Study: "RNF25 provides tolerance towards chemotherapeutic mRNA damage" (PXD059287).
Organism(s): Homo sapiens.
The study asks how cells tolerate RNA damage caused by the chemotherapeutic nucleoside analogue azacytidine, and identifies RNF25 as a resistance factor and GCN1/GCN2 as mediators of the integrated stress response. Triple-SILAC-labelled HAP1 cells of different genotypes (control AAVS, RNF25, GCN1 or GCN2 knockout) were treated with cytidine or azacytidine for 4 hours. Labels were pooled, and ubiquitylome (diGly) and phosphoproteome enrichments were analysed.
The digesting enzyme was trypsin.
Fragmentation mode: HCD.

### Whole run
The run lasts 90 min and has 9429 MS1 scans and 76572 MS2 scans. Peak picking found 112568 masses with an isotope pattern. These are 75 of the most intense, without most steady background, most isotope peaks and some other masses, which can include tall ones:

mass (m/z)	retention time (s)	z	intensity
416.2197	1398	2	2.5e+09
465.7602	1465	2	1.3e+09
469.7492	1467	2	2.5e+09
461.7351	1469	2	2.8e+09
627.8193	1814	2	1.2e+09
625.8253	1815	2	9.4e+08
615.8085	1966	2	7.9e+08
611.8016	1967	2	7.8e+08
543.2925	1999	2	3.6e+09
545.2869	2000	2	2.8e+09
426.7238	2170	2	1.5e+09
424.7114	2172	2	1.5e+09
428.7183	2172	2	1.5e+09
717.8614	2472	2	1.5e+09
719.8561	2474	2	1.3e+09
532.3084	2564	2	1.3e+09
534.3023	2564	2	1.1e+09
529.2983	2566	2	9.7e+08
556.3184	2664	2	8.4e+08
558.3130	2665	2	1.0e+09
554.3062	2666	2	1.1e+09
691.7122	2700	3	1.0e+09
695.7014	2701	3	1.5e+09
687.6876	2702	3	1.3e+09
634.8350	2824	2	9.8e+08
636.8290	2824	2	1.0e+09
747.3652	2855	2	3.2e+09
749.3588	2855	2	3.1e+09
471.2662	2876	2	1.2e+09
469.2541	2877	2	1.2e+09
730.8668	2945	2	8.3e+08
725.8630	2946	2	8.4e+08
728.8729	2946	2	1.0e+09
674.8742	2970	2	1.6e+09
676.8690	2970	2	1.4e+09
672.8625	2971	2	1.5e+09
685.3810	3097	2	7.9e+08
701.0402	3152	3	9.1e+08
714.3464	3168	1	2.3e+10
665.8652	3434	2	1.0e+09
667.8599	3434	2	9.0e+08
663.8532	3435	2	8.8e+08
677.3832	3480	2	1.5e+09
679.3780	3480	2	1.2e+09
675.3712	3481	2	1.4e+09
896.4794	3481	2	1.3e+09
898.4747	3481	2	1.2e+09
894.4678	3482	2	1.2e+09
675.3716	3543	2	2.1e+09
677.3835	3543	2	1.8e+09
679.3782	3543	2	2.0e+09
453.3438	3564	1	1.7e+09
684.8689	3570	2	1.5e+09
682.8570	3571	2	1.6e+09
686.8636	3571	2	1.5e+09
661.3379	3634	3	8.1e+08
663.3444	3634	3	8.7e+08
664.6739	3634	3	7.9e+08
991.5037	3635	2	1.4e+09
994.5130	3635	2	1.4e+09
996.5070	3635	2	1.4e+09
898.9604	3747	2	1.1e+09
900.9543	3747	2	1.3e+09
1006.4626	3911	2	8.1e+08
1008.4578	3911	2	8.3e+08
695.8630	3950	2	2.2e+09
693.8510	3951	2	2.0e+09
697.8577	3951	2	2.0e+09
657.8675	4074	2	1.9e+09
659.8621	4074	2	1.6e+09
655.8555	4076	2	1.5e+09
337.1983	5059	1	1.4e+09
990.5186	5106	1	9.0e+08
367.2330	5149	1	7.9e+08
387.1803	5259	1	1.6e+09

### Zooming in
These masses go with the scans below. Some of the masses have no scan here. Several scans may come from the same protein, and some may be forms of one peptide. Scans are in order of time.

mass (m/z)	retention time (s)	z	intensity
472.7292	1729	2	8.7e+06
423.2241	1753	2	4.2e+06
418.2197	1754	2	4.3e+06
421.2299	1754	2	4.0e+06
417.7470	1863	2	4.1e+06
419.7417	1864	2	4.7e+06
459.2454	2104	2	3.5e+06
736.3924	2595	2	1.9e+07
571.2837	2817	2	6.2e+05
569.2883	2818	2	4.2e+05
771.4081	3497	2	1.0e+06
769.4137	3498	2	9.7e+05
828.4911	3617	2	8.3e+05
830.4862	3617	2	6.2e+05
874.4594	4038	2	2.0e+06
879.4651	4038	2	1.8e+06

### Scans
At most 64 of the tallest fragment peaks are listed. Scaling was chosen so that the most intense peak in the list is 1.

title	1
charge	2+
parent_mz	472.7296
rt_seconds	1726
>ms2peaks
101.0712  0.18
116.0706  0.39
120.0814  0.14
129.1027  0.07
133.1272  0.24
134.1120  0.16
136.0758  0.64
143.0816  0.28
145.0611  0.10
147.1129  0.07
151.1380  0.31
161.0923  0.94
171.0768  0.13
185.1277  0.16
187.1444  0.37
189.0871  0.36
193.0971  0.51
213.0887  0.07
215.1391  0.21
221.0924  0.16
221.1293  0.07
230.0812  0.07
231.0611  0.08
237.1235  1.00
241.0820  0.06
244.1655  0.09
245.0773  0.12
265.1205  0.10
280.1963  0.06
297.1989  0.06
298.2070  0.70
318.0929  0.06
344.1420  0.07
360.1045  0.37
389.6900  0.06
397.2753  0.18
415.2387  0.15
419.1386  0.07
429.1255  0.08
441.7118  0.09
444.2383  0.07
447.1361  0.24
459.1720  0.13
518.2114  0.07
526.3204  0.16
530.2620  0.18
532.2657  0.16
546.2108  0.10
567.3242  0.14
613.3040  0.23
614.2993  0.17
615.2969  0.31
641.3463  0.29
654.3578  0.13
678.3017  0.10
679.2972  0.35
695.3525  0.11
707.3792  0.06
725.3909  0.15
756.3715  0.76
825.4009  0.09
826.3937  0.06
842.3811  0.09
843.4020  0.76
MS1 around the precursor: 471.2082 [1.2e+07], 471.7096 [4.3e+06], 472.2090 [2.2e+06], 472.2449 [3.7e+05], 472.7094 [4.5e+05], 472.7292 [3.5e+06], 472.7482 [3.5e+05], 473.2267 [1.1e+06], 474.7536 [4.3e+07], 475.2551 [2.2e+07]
Peak labels:
* 151.1380 = y1
* 298.2070 = y2
* 397.2753 = y3
* 526.3204 = y4
* 641.3463 = y5
* 756.3715 = y6
* 843.4020 = y7
* 189.0871 = b2
* 419.1386 = b4
* 133.1272 = y1-H2O
* 134.1120 = y1-NH3
* 280.1963 = y2-H2O
* 825.4009 = y7-H2O
* 171.0768 = b2-H2O
* 161.0923 = a2
* 318.0929 = internal SDD
* 360.1045 = internal DDE
* 447.1361 = internal SDDE
* 459.1720 = internal DDEV
* 120.0814 = immonium F
Proposed sequence: TSDDEVFK[Label:2H(4)] [secure, 99%]
Source protein: Carboxypeptidase D (CPD, O75976)

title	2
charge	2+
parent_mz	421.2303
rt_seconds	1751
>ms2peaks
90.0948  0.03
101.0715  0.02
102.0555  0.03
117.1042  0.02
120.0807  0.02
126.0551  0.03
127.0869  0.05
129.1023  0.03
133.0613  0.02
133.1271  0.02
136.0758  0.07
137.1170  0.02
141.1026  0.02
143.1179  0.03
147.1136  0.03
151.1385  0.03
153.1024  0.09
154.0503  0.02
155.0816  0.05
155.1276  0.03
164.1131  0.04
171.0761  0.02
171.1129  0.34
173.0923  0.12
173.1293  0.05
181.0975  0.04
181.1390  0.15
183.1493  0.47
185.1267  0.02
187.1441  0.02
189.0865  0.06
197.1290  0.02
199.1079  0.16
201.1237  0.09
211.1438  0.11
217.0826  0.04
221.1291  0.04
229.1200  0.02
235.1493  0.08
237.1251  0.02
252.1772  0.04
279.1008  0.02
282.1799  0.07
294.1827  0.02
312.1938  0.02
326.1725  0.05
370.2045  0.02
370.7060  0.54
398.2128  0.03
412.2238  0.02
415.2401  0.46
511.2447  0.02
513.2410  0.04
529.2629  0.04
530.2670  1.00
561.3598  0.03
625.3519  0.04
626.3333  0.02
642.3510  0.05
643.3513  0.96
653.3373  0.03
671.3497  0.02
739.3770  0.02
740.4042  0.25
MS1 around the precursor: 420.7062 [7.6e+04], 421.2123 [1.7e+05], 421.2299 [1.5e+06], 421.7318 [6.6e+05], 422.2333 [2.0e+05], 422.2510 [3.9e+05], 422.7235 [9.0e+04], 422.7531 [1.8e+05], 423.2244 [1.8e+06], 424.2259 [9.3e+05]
Peak labels:
* 181.1390 = y1
* 252.1772 = y2
* 415.2401 = y3
* 530.2670 = y4
* 643.3513 = y5
* 740.4042 = y6
* 370.7060 = y6^2
* 199.1079 = b2
* 312.1938 = b3
* 164.1131 = y1-NH3
* 235.1493 = y2-NH3
* 398.2128 = y3-NH3
* 513.2410 = y4-NH3
* 181.0975 = b2-H2O
* 294.1827 = b3-H2O
* 171.1129 = a2
* 412.2238 = p-H2O^2
* 183.1493 = internal PI-CO
* 201.1237 = internal ID-CO
* 211.1438 = internal PI
* 229.1200 = internal ID
* 326.1725 = internal PID
* 136.0758 = immonium Y
Proposed sequence: TPIDYAR[Label:13C(6)] [probable, 85%] or TPLDYAR[Label:13C(6)] [outside chance, 10%]
I/L variants: identical fragment masses.
Source protein: ARF GTPase-activating protein GIT1 (GIT1, Q9Y2X7) (or a close relative)

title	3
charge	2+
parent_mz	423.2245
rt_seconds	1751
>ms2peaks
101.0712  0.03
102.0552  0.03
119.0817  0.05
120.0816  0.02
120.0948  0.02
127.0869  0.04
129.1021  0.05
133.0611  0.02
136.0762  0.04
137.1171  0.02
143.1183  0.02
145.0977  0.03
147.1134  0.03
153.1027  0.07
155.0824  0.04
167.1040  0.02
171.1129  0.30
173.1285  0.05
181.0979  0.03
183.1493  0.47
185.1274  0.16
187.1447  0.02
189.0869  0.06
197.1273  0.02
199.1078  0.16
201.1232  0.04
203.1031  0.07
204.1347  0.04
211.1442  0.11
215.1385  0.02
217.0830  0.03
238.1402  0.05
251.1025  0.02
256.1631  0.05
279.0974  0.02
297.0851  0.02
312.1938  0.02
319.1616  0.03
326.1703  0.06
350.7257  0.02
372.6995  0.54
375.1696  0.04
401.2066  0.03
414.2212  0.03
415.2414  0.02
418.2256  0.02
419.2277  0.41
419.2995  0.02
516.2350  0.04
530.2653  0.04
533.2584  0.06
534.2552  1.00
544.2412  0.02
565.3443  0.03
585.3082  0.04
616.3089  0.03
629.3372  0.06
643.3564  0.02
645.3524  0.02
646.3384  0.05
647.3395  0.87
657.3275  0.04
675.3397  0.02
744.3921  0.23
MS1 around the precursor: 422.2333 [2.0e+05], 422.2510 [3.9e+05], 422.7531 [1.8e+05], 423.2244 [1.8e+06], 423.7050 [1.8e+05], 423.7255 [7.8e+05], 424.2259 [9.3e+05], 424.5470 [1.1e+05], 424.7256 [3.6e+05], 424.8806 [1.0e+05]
Against scan 2, this peptide measures about 3.99 Da heavier. Recurring here: that scan's b2 and b3. Shifted by that mass: scan 2's y1 to 185.1274, y2 to 256.1631, y3 to 419.2277, y4 to 534.2552, y5 to 647.3395.
Peak labels:
* 185.1274 = y1
* 256.1631 = y2
* 419.2277 = y3
* 534.2552 = y4
* 647.3395 = y5
* 744.3921 = y6
* 372.6995 = y6^2
* 199.1078 = b2
* 312.1938 = b3
* 181.0979 = b2-H2O
* 171.1129 = a2
* 414.2212 = p-H2O^2
* 183.1493 = internal PI-CO
* 211.1442 = internal PI
* 251.1025 = internal DY-CO
* 279.0974 = internal DY
* 326.1703 = internal PID
* 136.0762 = immonium Y
Proposed sequence: TPIDYAR[Label:13C(6)15N(4)] [probable, 85%] or TPLDYAR[Label:13C(6)15N(4)] [outside chance, 10%]
I/L variants: identical fragment masses.
Source protein: ARF GTPase-activating protein GIT1 (GIT1, Q9Y2X7) (or a close relative)

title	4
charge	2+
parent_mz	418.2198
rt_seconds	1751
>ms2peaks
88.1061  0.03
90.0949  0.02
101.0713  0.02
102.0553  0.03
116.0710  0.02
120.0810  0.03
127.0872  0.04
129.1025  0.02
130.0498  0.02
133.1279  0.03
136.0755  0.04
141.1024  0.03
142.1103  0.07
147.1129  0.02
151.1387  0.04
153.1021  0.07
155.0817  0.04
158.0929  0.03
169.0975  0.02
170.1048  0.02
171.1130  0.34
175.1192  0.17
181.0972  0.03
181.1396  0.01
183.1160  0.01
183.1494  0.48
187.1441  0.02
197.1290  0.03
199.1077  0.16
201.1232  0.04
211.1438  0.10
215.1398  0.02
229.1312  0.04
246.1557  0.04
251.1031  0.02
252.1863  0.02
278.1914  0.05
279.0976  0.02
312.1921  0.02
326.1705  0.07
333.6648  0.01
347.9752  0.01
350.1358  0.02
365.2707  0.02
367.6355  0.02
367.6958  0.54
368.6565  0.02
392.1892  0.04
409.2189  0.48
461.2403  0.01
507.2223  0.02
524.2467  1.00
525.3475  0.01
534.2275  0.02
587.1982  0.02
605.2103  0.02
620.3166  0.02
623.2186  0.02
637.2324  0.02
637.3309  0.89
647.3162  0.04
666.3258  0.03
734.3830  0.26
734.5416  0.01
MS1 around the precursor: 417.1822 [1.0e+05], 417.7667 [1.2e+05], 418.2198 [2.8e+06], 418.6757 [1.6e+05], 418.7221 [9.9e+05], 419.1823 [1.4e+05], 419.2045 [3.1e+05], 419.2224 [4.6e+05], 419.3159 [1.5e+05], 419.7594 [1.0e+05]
Against scan 2, the neutral mass is about 6.02 Da lighter. The peaks in common include that scan's b2 and b3. Moved by the same mass: that scan's y1 to 175.1192, y2 to 246.1557, y3 to 409.2189, y4 to 524.2467, y5 to 637.3309.
Peak labels:
* 175.1192 = y1
* 246.1557 = y2
* 409.2189 = y3
* 524.2467 = y4
* 637.3309 = y5
* 734.3830 = y6
* 367.6958 = y6^2
* 199.1077 = b2
* 312.1921 = b3
* 158.0929 = y1-NH3
* 229.1312 = y2-NH3
* 392.1892 = y3-NH3
* 507.2223 = y4-NH3
* 181.0972 = b2-H2O
* 171.1130 = a2
* 183.1494 = internal PI-CO
* 211.1438 = internal PI
* 251.1031 = internal DY-CO
* 279.0976 = internal DY
* 326.1705 = internal PID
* 350.1358 = internal DYA
* 136.0755 = immonium Y
Proposed sequence: TPIDYAR [probable, 90%] or TPLDYAR [outside chance, 10%]
I/L variants: identical fragment masses.
Source protein: ARF GTPase-activating protein GIT1 (GIT1, Q9Y2X7) (or a close relative)

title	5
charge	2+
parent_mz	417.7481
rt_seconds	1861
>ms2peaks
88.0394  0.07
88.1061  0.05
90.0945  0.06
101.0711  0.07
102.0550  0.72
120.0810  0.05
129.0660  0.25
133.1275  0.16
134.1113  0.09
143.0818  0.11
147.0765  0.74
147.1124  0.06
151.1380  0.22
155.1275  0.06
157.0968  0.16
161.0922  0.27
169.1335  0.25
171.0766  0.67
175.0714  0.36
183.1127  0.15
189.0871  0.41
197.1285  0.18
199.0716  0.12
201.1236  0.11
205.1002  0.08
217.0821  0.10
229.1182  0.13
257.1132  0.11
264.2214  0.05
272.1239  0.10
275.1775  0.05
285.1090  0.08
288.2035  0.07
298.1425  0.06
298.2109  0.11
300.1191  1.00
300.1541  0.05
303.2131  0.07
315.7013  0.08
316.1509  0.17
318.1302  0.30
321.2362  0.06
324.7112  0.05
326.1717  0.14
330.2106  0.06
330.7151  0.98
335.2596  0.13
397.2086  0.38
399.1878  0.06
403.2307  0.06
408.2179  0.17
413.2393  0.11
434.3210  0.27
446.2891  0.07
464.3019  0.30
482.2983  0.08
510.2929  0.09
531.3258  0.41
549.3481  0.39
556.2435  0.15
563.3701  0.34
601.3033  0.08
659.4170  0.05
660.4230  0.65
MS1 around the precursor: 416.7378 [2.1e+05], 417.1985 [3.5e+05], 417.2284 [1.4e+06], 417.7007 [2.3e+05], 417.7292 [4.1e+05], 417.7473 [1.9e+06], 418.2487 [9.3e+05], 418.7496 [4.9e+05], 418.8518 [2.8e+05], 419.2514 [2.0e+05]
Peak labels:
* 151.1380 = y1
* 264.2214 = y2
* 335.2596 = y3
* 464.3019 = y4
* 563.3701 = y5
* 660.4230 = y6
* 330.7151 = y6^2
* 175.0714 = b2
* 272.1239 = b3
* 133.1275 = y1-H2O
* 134.1113 = y1-NH3
* 446.2891 = y4-H2O
* 147.0765 = a2
* 300.1541 = internal VEA
* 326.1717 = internal PVE
* 397.2086 = internal PVEA
* 413.2393 = internal VEAL
* 510.2929 = internal PVEAL
* 102.0550 = immonium E
Proposed sequence: SSPVEALK[Label:2H(4)] [secure, 99%]
Source protein: Anamorsin (CIAPIN1, Q6FI81)

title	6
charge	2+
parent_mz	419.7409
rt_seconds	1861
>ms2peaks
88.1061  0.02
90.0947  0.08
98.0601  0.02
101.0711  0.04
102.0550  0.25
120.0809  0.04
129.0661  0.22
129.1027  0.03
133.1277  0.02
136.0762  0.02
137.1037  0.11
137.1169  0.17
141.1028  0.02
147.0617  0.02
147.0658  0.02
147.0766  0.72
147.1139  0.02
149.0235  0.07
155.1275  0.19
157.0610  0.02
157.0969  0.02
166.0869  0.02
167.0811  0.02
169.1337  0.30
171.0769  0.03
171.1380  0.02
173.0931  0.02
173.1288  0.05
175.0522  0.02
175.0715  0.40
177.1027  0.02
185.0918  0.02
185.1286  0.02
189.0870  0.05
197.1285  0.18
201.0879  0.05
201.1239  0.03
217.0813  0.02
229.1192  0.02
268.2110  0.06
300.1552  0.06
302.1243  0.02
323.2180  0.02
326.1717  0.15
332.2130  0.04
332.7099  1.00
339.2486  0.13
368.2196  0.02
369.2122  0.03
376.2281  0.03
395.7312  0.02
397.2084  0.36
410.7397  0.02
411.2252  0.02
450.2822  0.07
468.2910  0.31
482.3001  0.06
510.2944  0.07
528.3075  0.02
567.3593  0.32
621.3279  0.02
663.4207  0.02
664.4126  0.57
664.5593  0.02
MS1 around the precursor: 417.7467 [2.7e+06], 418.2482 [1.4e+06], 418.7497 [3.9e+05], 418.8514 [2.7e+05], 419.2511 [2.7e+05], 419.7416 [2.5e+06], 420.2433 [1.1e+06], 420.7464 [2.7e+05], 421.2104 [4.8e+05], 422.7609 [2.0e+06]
Compared with scan 5, the neutral mass is about 3.99 Da heavier. Shared peaks include that scan's b2. Shifted by that mass: that scan's y1 to 155.1275, y2 to 268.2110, y3 to 339.2486, y4 to 468.2910, y5 to 567.3593.
Peak labels:
* 155.1275 = y1
* 268.2110 = y2
* 339.2486 = y3
* 468.2910 = y4
* 567.3593 = y5
* 664.4126 = y6
* 332.7099 = y6^2
* 376.2281 = y7^2
* 175.0715 = b2
* 137.1169 = y1-H2O
* 450.2822 = y4-H2O
* 157.0610 = b2-H2O
* 147.0766 = a2
* 410.7397 = p-H2O^2
* 411.2252 = p-NH3^2
* 157.0969 = internal SP-CO
* 167.0811 = internal SP-H2O
* 169.1337 = internal PV-CO
* 173.0931 = internal EA-CO
* 185.0918 = internal SP
* 185.1286 = internal AL
* 197.1285 = internal PV
* 201.0879 = internal EA
* 201.1239 = internal VE-CO
* 229.1192 = internal VE
* 300.1552 = internal VEA
* 326.1717 = internal PVE
* 397.2084 = internal PVEA
* 510.2944 = internal PVEAL
* 102.0550 = immonium E
Proposed sequence: SSPVEALK[Label:13C(6)15N(2)] [secure, 99%]
Source protein: Anamorsin (CIAPIN1, Q6FI81)

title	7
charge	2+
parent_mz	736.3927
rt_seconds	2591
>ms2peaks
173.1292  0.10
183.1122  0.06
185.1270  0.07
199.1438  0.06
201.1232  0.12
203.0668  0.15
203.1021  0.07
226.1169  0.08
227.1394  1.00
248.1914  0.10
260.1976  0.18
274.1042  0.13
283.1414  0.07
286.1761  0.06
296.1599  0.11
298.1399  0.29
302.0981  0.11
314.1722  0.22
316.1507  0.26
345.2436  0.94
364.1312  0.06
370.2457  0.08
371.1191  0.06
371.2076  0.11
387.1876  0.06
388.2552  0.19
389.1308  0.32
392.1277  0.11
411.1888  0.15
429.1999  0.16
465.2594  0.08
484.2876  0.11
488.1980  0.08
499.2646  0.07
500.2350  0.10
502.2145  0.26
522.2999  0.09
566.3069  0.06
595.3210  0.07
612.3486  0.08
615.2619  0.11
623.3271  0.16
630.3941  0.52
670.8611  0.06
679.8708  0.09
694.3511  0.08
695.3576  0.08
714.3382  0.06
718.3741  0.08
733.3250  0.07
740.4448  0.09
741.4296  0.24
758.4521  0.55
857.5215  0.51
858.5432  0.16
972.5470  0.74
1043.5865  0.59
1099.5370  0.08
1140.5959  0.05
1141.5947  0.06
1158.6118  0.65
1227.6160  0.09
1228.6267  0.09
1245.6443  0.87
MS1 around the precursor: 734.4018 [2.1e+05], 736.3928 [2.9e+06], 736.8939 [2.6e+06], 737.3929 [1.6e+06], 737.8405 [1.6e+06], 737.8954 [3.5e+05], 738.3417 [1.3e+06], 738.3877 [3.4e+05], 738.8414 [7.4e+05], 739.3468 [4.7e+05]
Peak labels:
* 260.1976 = y2
* 388.2552 = y3
* 630.3941 = y4
* 758.4521 = y5
* 857.5215 = y6
* 972.5470 = y7
* 1043.5865 = y8
* 522.2999 = y8^2
* 1158.6118 = y9
* 1245.6443 = y10
* 623.3271 = y10^2
* 679.8708 = y11^2
* 227.1394 = b2
* 314.1722 = b3
* 429.1999 = b4
* 500.2350 = b5
* 615.2619 = b6
* 714.3382 = b7
* 370.2457 = y3-H2O
* 741.4296 = y5-NH3
* 1140.5959 = y9-H2O
* 1141.5947 = y9-NH3
* 1228.6267 = y10-NH3
* 670.8611 = y11-H2O^2
* 296.1599 = b3-H2O
* 411.1888 = b4-H2O
* 199.1438 = a2
* 286.1761 = a3
* 173.1292 = internal LS-CO
* 183.1122 = internal LS-H2O
* 201.1232 = internal LS
* 203.0668 = internal SD
* 274.1042 = internal SDA
* 298.1399 = internal LSD-H2O
* 302.0981 = internal DAD
* 316.1507 = internal LSD
* 387.1876 = internal LSDA
* 389.1308 = internal SDAD
* 484.2876 = internal K[GG]QI
* 499.2646 = internal QK[GG]Q
* 612.3486 = internal QK[GG]QI
Proposed sequence: [Acetyl]-ALSDADVQK[GG]QIK [secure, 99%]
Source protein: V-type proton ATPase subunit E 1 (ATP6V1E1, P36543)

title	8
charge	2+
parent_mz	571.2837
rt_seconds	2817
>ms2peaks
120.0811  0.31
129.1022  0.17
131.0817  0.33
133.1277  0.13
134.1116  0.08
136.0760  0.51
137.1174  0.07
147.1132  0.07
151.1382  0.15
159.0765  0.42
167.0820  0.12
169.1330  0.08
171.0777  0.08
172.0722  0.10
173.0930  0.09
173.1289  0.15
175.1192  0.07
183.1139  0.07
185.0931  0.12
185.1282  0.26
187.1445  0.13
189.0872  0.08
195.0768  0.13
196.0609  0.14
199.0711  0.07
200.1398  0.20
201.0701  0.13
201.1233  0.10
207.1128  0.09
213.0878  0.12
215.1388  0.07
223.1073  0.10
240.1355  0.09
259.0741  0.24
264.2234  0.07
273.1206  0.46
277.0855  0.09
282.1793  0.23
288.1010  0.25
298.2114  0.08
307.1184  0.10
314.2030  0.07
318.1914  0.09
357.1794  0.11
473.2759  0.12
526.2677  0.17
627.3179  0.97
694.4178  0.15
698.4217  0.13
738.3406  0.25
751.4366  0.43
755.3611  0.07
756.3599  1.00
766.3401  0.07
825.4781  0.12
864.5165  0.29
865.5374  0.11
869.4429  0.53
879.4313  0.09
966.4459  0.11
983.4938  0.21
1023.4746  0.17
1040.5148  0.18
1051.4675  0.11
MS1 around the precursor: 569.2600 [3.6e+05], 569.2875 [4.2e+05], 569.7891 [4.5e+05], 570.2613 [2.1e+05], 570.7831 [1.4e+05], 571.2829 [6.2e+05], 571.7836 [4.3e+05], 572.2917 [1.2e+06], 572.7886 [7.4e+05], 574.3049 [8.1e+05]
Peak labels:
* 185.1282 = y1
* 298.2114 = y2
* 526.2677 = y3
* 627.3179 = y4
* 756.3599 = y5
* 869.4429 = y6
* 983.4938 = y7
* 1040.5148 = y8
* 159.0765 = b2
* 273.1206 = b3
* 738.3406 = y5-H2O
* 1023.4746 = y8-NH3
* 131.0817 = a2
* 172.0722 = internal GN
* 357.1794 = internal NLE
Proposed sequence: TGNLETC[+125.0477]LR[+10.0083] [probable, 90%]
Source protein: ARF GTPase-activating protein GIT1 (GIT1, Q9Y2X7) (or a close relative)

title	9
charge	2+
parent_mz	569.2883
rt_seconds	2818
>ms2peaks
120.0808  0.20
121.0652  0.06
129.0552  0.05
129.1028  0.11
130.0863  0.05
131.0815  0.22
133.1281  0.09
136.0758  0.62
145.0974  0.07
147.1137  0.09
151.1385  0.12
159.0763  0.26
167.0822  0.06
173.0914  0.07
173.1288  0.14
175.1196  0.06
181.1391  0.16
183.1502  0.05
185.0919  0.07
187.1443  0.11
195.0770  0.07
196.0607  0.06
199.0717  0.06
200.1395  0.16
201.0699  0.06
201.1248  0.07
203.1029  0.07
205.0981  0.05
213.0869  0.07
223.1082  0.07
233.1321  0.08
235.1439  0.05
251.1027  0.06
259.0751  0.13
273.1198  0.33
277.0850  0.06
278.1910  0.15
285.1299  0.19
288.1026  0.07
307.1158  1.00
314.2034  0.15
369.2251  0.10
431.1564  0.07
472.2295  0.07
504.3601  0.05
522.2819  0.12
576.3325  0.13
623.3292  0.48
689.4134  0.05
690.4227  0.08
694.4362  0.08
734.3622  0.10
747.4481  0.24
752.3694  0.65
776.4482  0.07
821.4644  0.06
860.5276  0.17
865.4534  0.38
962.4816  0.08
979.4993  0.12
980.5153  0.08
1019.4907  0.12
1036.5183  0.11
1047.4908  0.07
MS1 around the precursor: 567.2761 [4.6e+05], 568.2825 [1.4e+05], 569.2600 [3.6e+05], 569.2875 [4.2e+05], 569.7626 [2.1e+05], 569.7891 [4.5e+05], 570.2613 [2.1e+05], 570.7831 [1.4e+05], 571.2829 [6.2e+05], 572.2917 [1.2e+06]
Relative to scan 8, this peptide measures about 3.99 Da lighter. Shared peaks include that scan's b2 and b3. Moved by the same mass: that scan's y1 to 181.1391, y3 to 522.2819, y4 to 623.3292, y5 to 752.3694, y6 to 865.4534.
Peak labels:
* 181.1391 = y1
* 522.2819 = y3
* 623.3292 = y4
* 752.3694 = y5
* 865.4534 = y6
* 979.4993 = y7
* 1036.5183 = y8
* 159.0763 = b2
* 273.1198 = b3
* 734.3622 = y5-H2O
* 1019.4907 = y8-NH3
* 131.0815 = a2
Proposed sequence: TGNLETC[+125.0477]LR[+6.0201] [probable, 90%]
Source protein: ARF GTPase-activating protein GIT1 (GIT1, Q9Y2X7) (or a close relative)

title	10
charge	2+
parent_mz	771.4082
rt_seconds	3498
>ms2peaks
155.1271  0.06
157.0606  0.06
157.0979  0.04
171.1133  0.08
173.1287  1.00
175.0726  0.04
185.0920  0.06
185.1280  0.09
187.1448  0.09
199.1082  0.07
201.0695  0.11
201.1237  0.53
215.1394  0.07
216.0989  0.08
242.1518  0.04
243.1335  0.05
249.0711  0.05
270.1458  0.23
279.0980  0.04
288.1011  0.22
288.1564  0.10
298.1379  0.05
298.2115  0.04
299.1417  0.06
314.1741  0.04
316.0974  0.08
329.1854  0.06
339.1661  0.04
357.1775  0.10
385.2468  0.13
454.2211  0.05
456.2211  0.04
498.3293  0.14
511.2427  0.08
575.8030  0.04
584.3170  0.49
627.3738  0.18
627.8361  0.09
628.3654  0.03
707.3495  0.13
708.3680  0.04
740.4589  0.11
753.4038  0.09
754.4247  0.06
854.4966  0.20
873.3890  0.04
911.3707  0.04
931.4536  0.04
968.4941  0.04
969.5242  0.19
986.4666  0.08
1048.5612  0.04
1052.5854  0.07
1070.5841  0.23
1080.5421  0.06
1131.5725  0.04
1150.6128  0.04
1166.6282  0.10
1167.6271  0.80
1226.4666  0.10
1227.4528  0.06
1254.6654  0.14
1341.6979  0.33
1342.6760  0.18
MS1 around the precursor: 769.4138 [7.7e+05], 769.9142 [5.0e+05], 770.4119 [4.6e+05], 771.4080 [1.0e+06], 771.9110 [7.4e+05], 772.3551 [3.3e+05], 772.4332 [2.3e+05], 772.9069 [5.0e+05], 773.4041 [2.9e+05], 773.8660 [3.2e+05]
Peak labels:
* 185.1280 = y1
* 298.2115 = y2
* 385.2468 = y3
* 498.3293 = y4
* 627.3738 = y5
* 740.4589 = y6
* 854.4966 = y7
* 969.5242 = y8
* 1070.5841 = y9
* 1167.6271 = y10
* 584.3170 = y10^2
* 1254.6654 = y11
* 627.8361 = y11^2
* 1341.6979 = y12
* 201.1237 = b2
* 288.1564 = b3
* 1150.6128 = y10-NH3
* 575.8030 = y10-NH3^2
* 270.1458 = b3-H2O
* 357.1775 = b4-H2O
* 173.1287 = a2
* 157.0606 = internal SS-H2O
* 157.0979 = internal SP-CO
* 171.1133 = internal PT-CO
* 175.0726 = internal SS
* 185.0920 = internal SP
* 199.1082 = internal PT
* 215.1394 = internal LE-CO
* 243.1335 = internal LE
Proposed sequence: SLSSPTDNLELSLR[Label:13C(6)15N(4)] [secure, 99%]
Source protein: ARF GTPase-activating protein GIT1 (GIT1, Q9Y2X7)

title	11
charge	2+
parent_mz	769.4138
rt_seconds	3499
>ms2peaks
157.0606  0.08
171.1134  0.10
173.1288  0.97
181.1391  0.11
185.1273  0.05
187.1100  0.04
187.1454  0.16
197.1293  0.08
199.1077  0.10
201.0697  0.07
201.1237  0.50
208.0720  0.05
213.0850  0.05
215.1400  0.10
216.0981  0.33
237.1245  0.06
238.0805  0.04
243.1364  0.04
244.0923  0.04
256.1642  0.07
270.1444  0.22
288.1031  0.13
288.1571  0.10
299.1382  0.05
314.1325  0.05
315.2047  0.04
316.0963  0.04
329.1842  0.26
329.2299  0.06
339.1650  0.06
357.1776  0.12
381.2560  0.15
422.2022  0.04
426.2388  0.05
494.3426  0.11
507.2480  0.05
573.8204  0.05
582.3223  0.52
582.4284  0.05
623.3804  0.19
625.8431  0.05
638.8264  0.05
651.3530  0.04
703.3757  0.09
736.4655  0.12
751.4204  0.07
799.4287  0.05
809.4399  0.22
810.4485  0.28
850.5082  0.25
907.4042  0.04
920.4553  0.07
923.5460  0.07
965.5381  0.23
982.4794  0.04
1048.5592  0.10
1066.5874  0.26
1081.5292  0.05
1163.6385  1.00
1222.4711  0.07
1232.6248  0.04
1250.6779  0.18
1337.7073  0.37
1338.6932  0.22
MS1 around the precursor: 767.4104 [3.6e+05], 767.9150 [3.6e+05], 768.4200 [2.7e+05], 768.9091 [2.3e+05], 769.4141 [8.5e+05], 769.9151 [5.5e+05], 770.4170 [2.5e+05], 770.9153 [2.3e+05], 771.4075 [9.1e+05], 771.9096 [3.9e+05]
Relative to scan 10, the neutral mass is about 3.99 Da lighter. Recurring here: scan 10's b2 and b3. Moved by the same mass: scan 10's y1 to 181.1391, y3 to 381.2560, y4 to 494.3426, y5 to 623.3804, y6 to 736.4655.
Peak labels:
* 181.1391 = y1
* 381.2560 = y3
* 494.3426 = y4
* 623.3804 = y5
* 736.4655 = y6
* 850.5082 = y7
* 965.5381 = y8
* 1066.5874 = y9
* 1163.6385 = y10
* 582.3223 = y10^2
* 1250.6779 = y11
* 625.8431 = y11^2
* 1337.7073 = y12
* 201.1237 = b2
* 288.1571 = b3
* 1048.5592 = y9-H2O
* 270.1444 = b3-H2O
* 357.1776 = b4-H2O
* 173.1288 = a2
* 171.1134 = internal PT-CO
* 199.1077 = internal PT
* 215.1400 = internal LE-CO
* 243.1364 = internal LE
* 314.1325 = internal PTD
Proposed sequence: SLSSPTDNLELSLR[Label:13C(6)] [secure, 99%]
Source protein: ARF GTPase-activating protein GIT1 (GIT1, Q9Y2X7)

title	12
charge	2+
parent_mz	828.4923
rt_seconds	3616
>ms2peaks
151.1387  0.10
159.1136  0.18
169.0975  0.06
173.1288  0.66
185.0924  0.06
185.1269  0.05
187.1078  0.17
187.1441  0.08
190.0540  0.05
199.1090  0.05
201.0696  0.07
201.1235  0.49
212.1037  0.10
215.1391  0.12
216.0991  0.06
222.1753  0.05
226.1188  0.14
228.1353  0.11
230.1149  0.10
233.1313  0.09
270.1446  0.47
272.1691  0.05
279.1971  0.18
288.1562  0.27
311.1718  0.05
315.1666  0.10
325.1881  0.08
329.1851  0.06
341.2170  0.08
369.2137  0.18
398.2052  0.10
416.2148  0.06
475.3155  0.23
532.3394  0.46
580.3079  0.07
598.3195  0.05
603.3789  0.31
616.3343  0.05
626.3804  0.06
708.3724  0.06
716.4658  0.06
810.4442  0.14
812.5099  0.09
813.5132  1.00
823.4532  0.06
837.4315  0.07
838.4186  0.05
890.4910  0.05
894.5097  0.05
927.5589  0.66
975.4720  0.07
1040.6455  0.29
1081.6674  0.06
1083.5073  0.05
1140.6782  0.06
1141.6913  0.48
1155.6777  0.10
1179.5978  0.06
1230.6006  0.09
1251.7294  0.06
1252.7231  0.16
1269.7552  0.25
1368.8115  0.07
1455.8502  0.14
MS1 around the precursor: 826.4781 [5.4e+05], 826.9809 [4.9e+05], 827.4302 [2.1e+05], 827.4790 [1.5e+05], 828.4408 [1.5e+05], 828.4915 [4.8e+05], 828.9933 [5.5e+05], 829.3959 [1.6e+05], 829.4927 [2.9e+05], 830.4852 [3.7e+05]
Peak labels:
* 151.1387 = y1
* 222.1753 = y2
* 279.1971 = y3
* 475.3155 = y5
* 532.3394 = y6
* 603.3789 = y7
* 716.4658 = y8
* 813.5132 = y9
* 927.5589 = y10
* 1040.6455 = y11
* 1141.6913 = y12
* 1269.7552 = y13
* 1368.8115 = y14
* 1455.8502 = y15
* 201.1235 = b2
* 288.1562 = b3
* 616.3343 = b6
* 1251.7294 = y13-H2O
* 1252.7231 = y13-NH3
* 626.3804 = y13-H2O^2
* 270.1446 = b3-H2O
* 369.2137 = b4-H2O
* 598.3195 = b6-H2O
* 173.1288 = a2
* 159.1136 = internal VS-CO
* 169.0975 = internal VS-H2O
* 185.1269 = internal LA
* 187.1078 = internal VS
* 187.1441 = internal TL-CO
* 212.1037 = internal NP
* 215.1391 = internal TL
* 226.1188 = internal AGP
* 228.1353 = internal VQ
* 230.1149 = internal QT
* 311.1718 = internal GPVG
* 315.1666 = internal SVQ
* 325.1881 = internal LNP
* 329.1851 = internal VQT
* 416.2148 = internal SVQT
Proposed sequence: TVSVQTLNPLAGPVGAK[Label:2H(4)] [probable, 90%]
Source protein: Transcription initiation factor TFIID subunit 4B (TAF4B, Q92750)

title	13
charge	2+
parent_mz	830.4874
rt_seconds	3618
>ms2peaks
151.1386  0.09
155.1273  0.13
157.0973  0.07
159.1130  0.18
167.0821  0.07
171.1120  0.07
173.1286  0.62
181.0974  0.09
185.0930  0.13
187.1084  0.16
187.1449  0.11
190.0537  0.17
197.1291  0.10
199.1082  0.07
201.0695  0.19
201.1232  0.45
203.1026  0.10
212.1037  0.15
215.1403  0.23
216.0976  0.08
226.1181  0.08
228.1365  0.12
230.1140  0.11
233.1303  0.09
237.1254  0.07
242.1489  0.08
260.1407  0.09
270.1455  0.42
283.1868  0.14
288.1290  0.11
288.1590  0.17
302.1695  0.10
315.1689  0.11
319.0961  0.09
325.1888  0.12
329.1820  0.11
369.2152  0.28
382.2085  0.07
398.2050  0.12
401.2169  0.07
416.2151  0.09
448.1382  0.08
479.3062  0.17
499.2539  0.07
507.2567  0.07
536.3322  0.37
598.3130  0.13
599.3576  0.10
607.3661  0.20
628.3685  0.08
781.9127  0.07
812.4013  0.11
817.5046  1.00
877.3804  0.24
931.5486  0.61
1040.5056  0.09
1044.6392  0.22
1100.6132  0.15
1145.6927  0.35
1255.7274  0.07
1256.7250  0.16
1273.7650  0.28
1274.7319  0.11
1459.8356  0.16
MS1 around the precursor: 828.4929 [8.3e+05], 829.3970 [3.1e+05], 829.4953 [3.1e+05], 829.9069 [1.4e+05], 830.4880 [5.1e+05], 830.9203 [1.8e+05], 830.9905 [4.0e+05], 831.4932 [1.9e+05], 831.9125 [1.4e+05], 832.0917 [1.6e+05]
Against scan 12, this peptide measures about 3.99 Da heavier. Recurring here: scan 12's b2 and b3. Shifted by that mass: scan 12's y1 to 155.1273, y3 to 283.1868, y5 to 479.3062, y6 to 536.3322, y7 to 607.3661.
Peak labels:
* 155.1273 = y1
* 283.1868 = y3
* 479.3062 = y5
* 536.3322 = y6
* 607.3661 = y7
* 817.5046 = y9
* 931.5486 = y10
* 1044.6392 = y11
* 1145.6927 = y12
* 1459.8356 = y15
* 201.1232 = b2
* 288.1590 = b3
* 1255.7274 = y13-H2O
* 1256.7250 = y13-NH3
* 628.3685 = y13-H2O^2
* 270.1455 = b3-H2O
* 369.2152 = b4-H2O
* 598.3130 = b6-H2O
* 173.1286 = a2
* 157.0973 = internal VG
* 159.1130 = internal VS-CO
* 187.1084 = internal VS
* 187.1449 = internal TL-CO
* 197.1291 = internal PV
* 212.1037 = internal NP
* 215.1403 = internal TL
* 226.1181 = internal AGP
* 228.1365 = internal VQ
* 230.1140 = internal QT
* 242.1489 = internal LAG
* 315.1689 = internal SVQ
* 325.1888 = internal LNP
* 329.1820 = internal VQT
* 416.2151 = internal SVQT
Proposed sequence: TVSVQTLNPLAGPVGAK[Label:13C(6)15N(2)] [probable, 90%]
Source protein: Transcription initiation factor TFIID subunit 4B (TAF4B, Q92750)

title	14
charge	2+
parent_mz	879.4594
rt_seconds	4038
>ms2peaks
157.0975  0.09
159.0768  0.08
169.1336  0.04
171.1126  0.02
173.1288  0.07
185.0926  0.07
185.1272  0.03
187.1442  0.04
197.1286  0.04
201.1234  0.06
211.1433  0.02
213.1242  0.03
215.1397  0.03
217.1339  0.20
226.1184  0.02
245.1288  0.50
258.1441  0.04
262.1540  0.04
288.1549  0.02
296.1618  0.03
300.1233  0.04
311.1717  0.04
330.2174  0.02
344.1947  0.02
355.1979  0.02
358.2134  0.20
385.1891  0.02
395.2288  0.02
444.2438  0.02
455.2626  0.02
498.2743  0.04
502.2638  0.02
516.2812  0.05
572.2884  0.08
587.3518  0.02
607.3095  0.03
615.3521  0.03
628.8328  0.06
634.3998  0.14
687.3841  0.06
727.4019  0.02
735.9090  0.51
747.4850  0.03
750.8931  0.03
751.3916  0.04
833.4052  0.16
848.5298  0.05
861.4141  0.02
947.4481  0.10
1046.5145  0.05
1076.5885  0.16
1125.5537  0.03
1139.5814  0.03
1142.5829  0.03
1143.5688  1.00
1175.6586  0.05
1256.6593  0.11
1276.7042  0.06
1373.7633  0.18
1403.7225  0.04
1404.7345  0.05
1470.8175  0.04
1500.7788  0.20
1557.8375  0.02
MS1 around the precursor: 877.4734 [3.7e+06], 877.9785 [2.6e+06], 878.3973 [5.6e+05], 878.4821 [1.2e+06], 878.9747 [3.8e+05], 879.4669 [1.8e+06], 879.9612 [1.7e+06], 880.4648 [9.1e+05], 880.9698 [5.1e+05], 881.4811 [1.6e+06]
Peak labels:
* 185.1272 = y1
* 444.2438 = y4
* 607.3095 = y5
* 833.4052 = y7
* 947.4481 = y8
* 1046.5145 = y9
* 1143.5688 = y10
* 572.2884 = y10^2
* 1256.6593 = y11
* 628.8328 = y11^2
* 1403.7225 = y12
* 1500.7788 = y13
* 750.8931 = y13^2
* 159.0768 = b2
* 258.1441 = b3
* 355.1979 = b4
* 502.2638 = b5
* 615.3521 = b6
* 1125.5537 = y10-H2O
* 311.1717 = internal PVN
* 344.1947 = internal VPF
* 358.2134 = internal PFL
* 751.3916 = y13^2+i
* 1404.7345 = y12+i
Proposed sequence: SAVPFLPVNPEYSATR[Label:13C(6)15N(4)] [secure, 99%]
Source protein: ARF GTPase-activating protein GIT1 (GIT1, Q9Y2X7)

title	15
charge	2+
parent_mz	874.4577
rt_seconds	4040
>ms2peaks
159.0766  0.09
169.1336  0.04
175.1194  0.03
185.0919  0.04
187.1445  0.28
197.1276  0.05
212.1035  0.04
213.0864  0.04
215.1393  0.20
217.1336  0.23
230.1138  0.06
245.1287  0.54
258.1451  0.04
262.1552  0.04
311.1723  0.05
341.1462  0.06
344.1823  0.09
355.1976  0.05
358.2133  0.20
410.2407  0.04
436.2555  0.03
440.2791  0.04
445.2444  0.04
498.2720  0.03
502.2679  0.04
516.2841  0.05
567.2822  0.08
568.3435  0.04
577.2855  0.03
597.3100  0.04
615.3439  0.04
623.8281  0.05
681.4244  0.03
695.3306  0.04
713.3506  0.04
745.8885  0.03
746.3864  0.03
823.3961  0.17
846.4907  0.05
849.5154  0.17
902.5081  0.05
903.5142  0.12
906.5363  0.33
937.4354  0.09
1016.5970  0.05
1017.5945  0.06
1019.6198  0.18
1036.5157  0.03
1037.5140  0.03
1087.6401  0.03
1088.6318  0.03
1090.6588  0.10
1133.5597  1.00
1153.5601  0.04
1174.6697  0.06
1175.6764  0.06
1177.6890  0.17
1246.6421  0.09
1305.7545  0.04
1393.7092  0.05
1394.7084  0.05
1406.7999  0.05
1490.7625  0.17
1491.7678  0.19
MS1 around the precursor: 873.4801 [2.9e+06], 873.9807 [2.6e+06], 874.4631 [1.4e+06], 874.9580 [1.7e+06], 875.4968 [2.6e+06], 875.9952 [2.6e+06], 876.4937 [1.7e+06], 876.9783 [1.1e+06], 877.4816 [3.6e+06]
Relative to scan 14, the neutral mass is about 10.00 Da lighter. Shared peaks include that scan's b2, b3, b4, b5 and b6. Shifted by that mass: scan 14's y1 to 175.1194, y7 to 823.3961, y8 to 937.4354, y9 to 1036.5157, y10 to 1133.5597.
Peak labels:
* 175.1194 = y1
* 823.3961 = y7
* 937.4354 = y8
* 1036.5157 = y9
* 1133.5597 = y10
* 567.2822 = y10^2
* 1246.6421 = y11
* 623.8281 = y11^2
* 1393.7092 = y12
* 1490.7625 = y13
* 745.8885 = y13^2
* 159.0766 = b2
* 258.1451 = b3
* 355.1976 = b4
* 502.2679 = b5
* 615.3439 = b6
* 311.1723 = internal PVN
* 341.1462 = internal NPE
* 358.2133 = internal PFL
* 746.3864 = y13^2+i
* 1037.5140 = y9+i
* 1394.7084 = y12+i
* 1491.7678 = y13+i
Proposed sequence: SAVPFLPVNPEYSATR [secure, 99%]
Source protein: ARF GTPase-activating protein GIT1 (GIT1, Q9Y2X7)

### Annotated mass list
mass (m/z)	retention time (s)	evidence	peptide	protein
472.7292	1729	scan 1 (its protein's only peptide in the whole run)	TSDDEVFK[Label:2H(4)]	CPD (rests on one peptide)
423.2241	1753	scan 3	TPIDYAR[Label:13C(6)15N(4)]	GIT1 (or a close relative)
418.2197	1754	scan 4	TPIDYAR	GIT1 (or a close relative)
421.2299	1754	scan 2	TPIDYAR[Label:13C(6)]	GIT1 (or a close relative)
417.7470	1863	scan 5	SSPVEALK[Label:2H(4)]	CIAPIN1
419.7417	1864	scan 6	SSPVEALK[Label:13C(6)15N(2)]	CIAPIN1
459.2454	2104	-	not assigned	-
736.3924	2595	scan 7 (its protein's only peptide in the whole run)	[Acetyl]-ALSDADVQK[GG]QIK	ATP6V1E1 (rests on one peptide)
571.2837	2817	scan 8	TGNLETC[+125.0477]LR[+10.0083]	GIT1 (or a close relative)
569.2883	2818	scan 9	TGNLETC[+125.0477]LR[+6.0201]	GIT1 (or a close relative)
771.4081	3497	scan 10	SLSSPTDNLELSLR[Label:13C(6)15N(4)]	GIT1
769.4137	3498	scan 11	SLSSPTDNLELSLR[Label:13C(6)]	GIT1
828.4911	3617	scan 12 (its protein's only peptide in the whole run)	TVSVQTLNPLAGPVGAK[Label:2H(4)]	TAF4B (rests on one peptide)
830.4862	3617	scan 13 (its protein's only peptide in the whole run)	TVSVQTLNPLAGPVGAK[Label:13C(6)15N(2)]	TAF4B (rests on one peptide)
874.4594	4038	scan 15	SAVPFLPVNPEYSATR	GIT1
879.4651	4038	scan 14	SAVPFLPVNPEYSATR[Label:13C(6)15N(4)]	GIT1

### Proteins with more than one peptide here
- Scans 2, 3, 4, 8, 9, 10, 11, 14 and 15: 4 peptides of ARF GTPase-activating protein GIT1 (GIT1, Q9Y2X7). These scans cover residues 143-151, 202-208, 310-325 and 359-372 of its 761 residues. 2 of the peptides could also come from a close relative.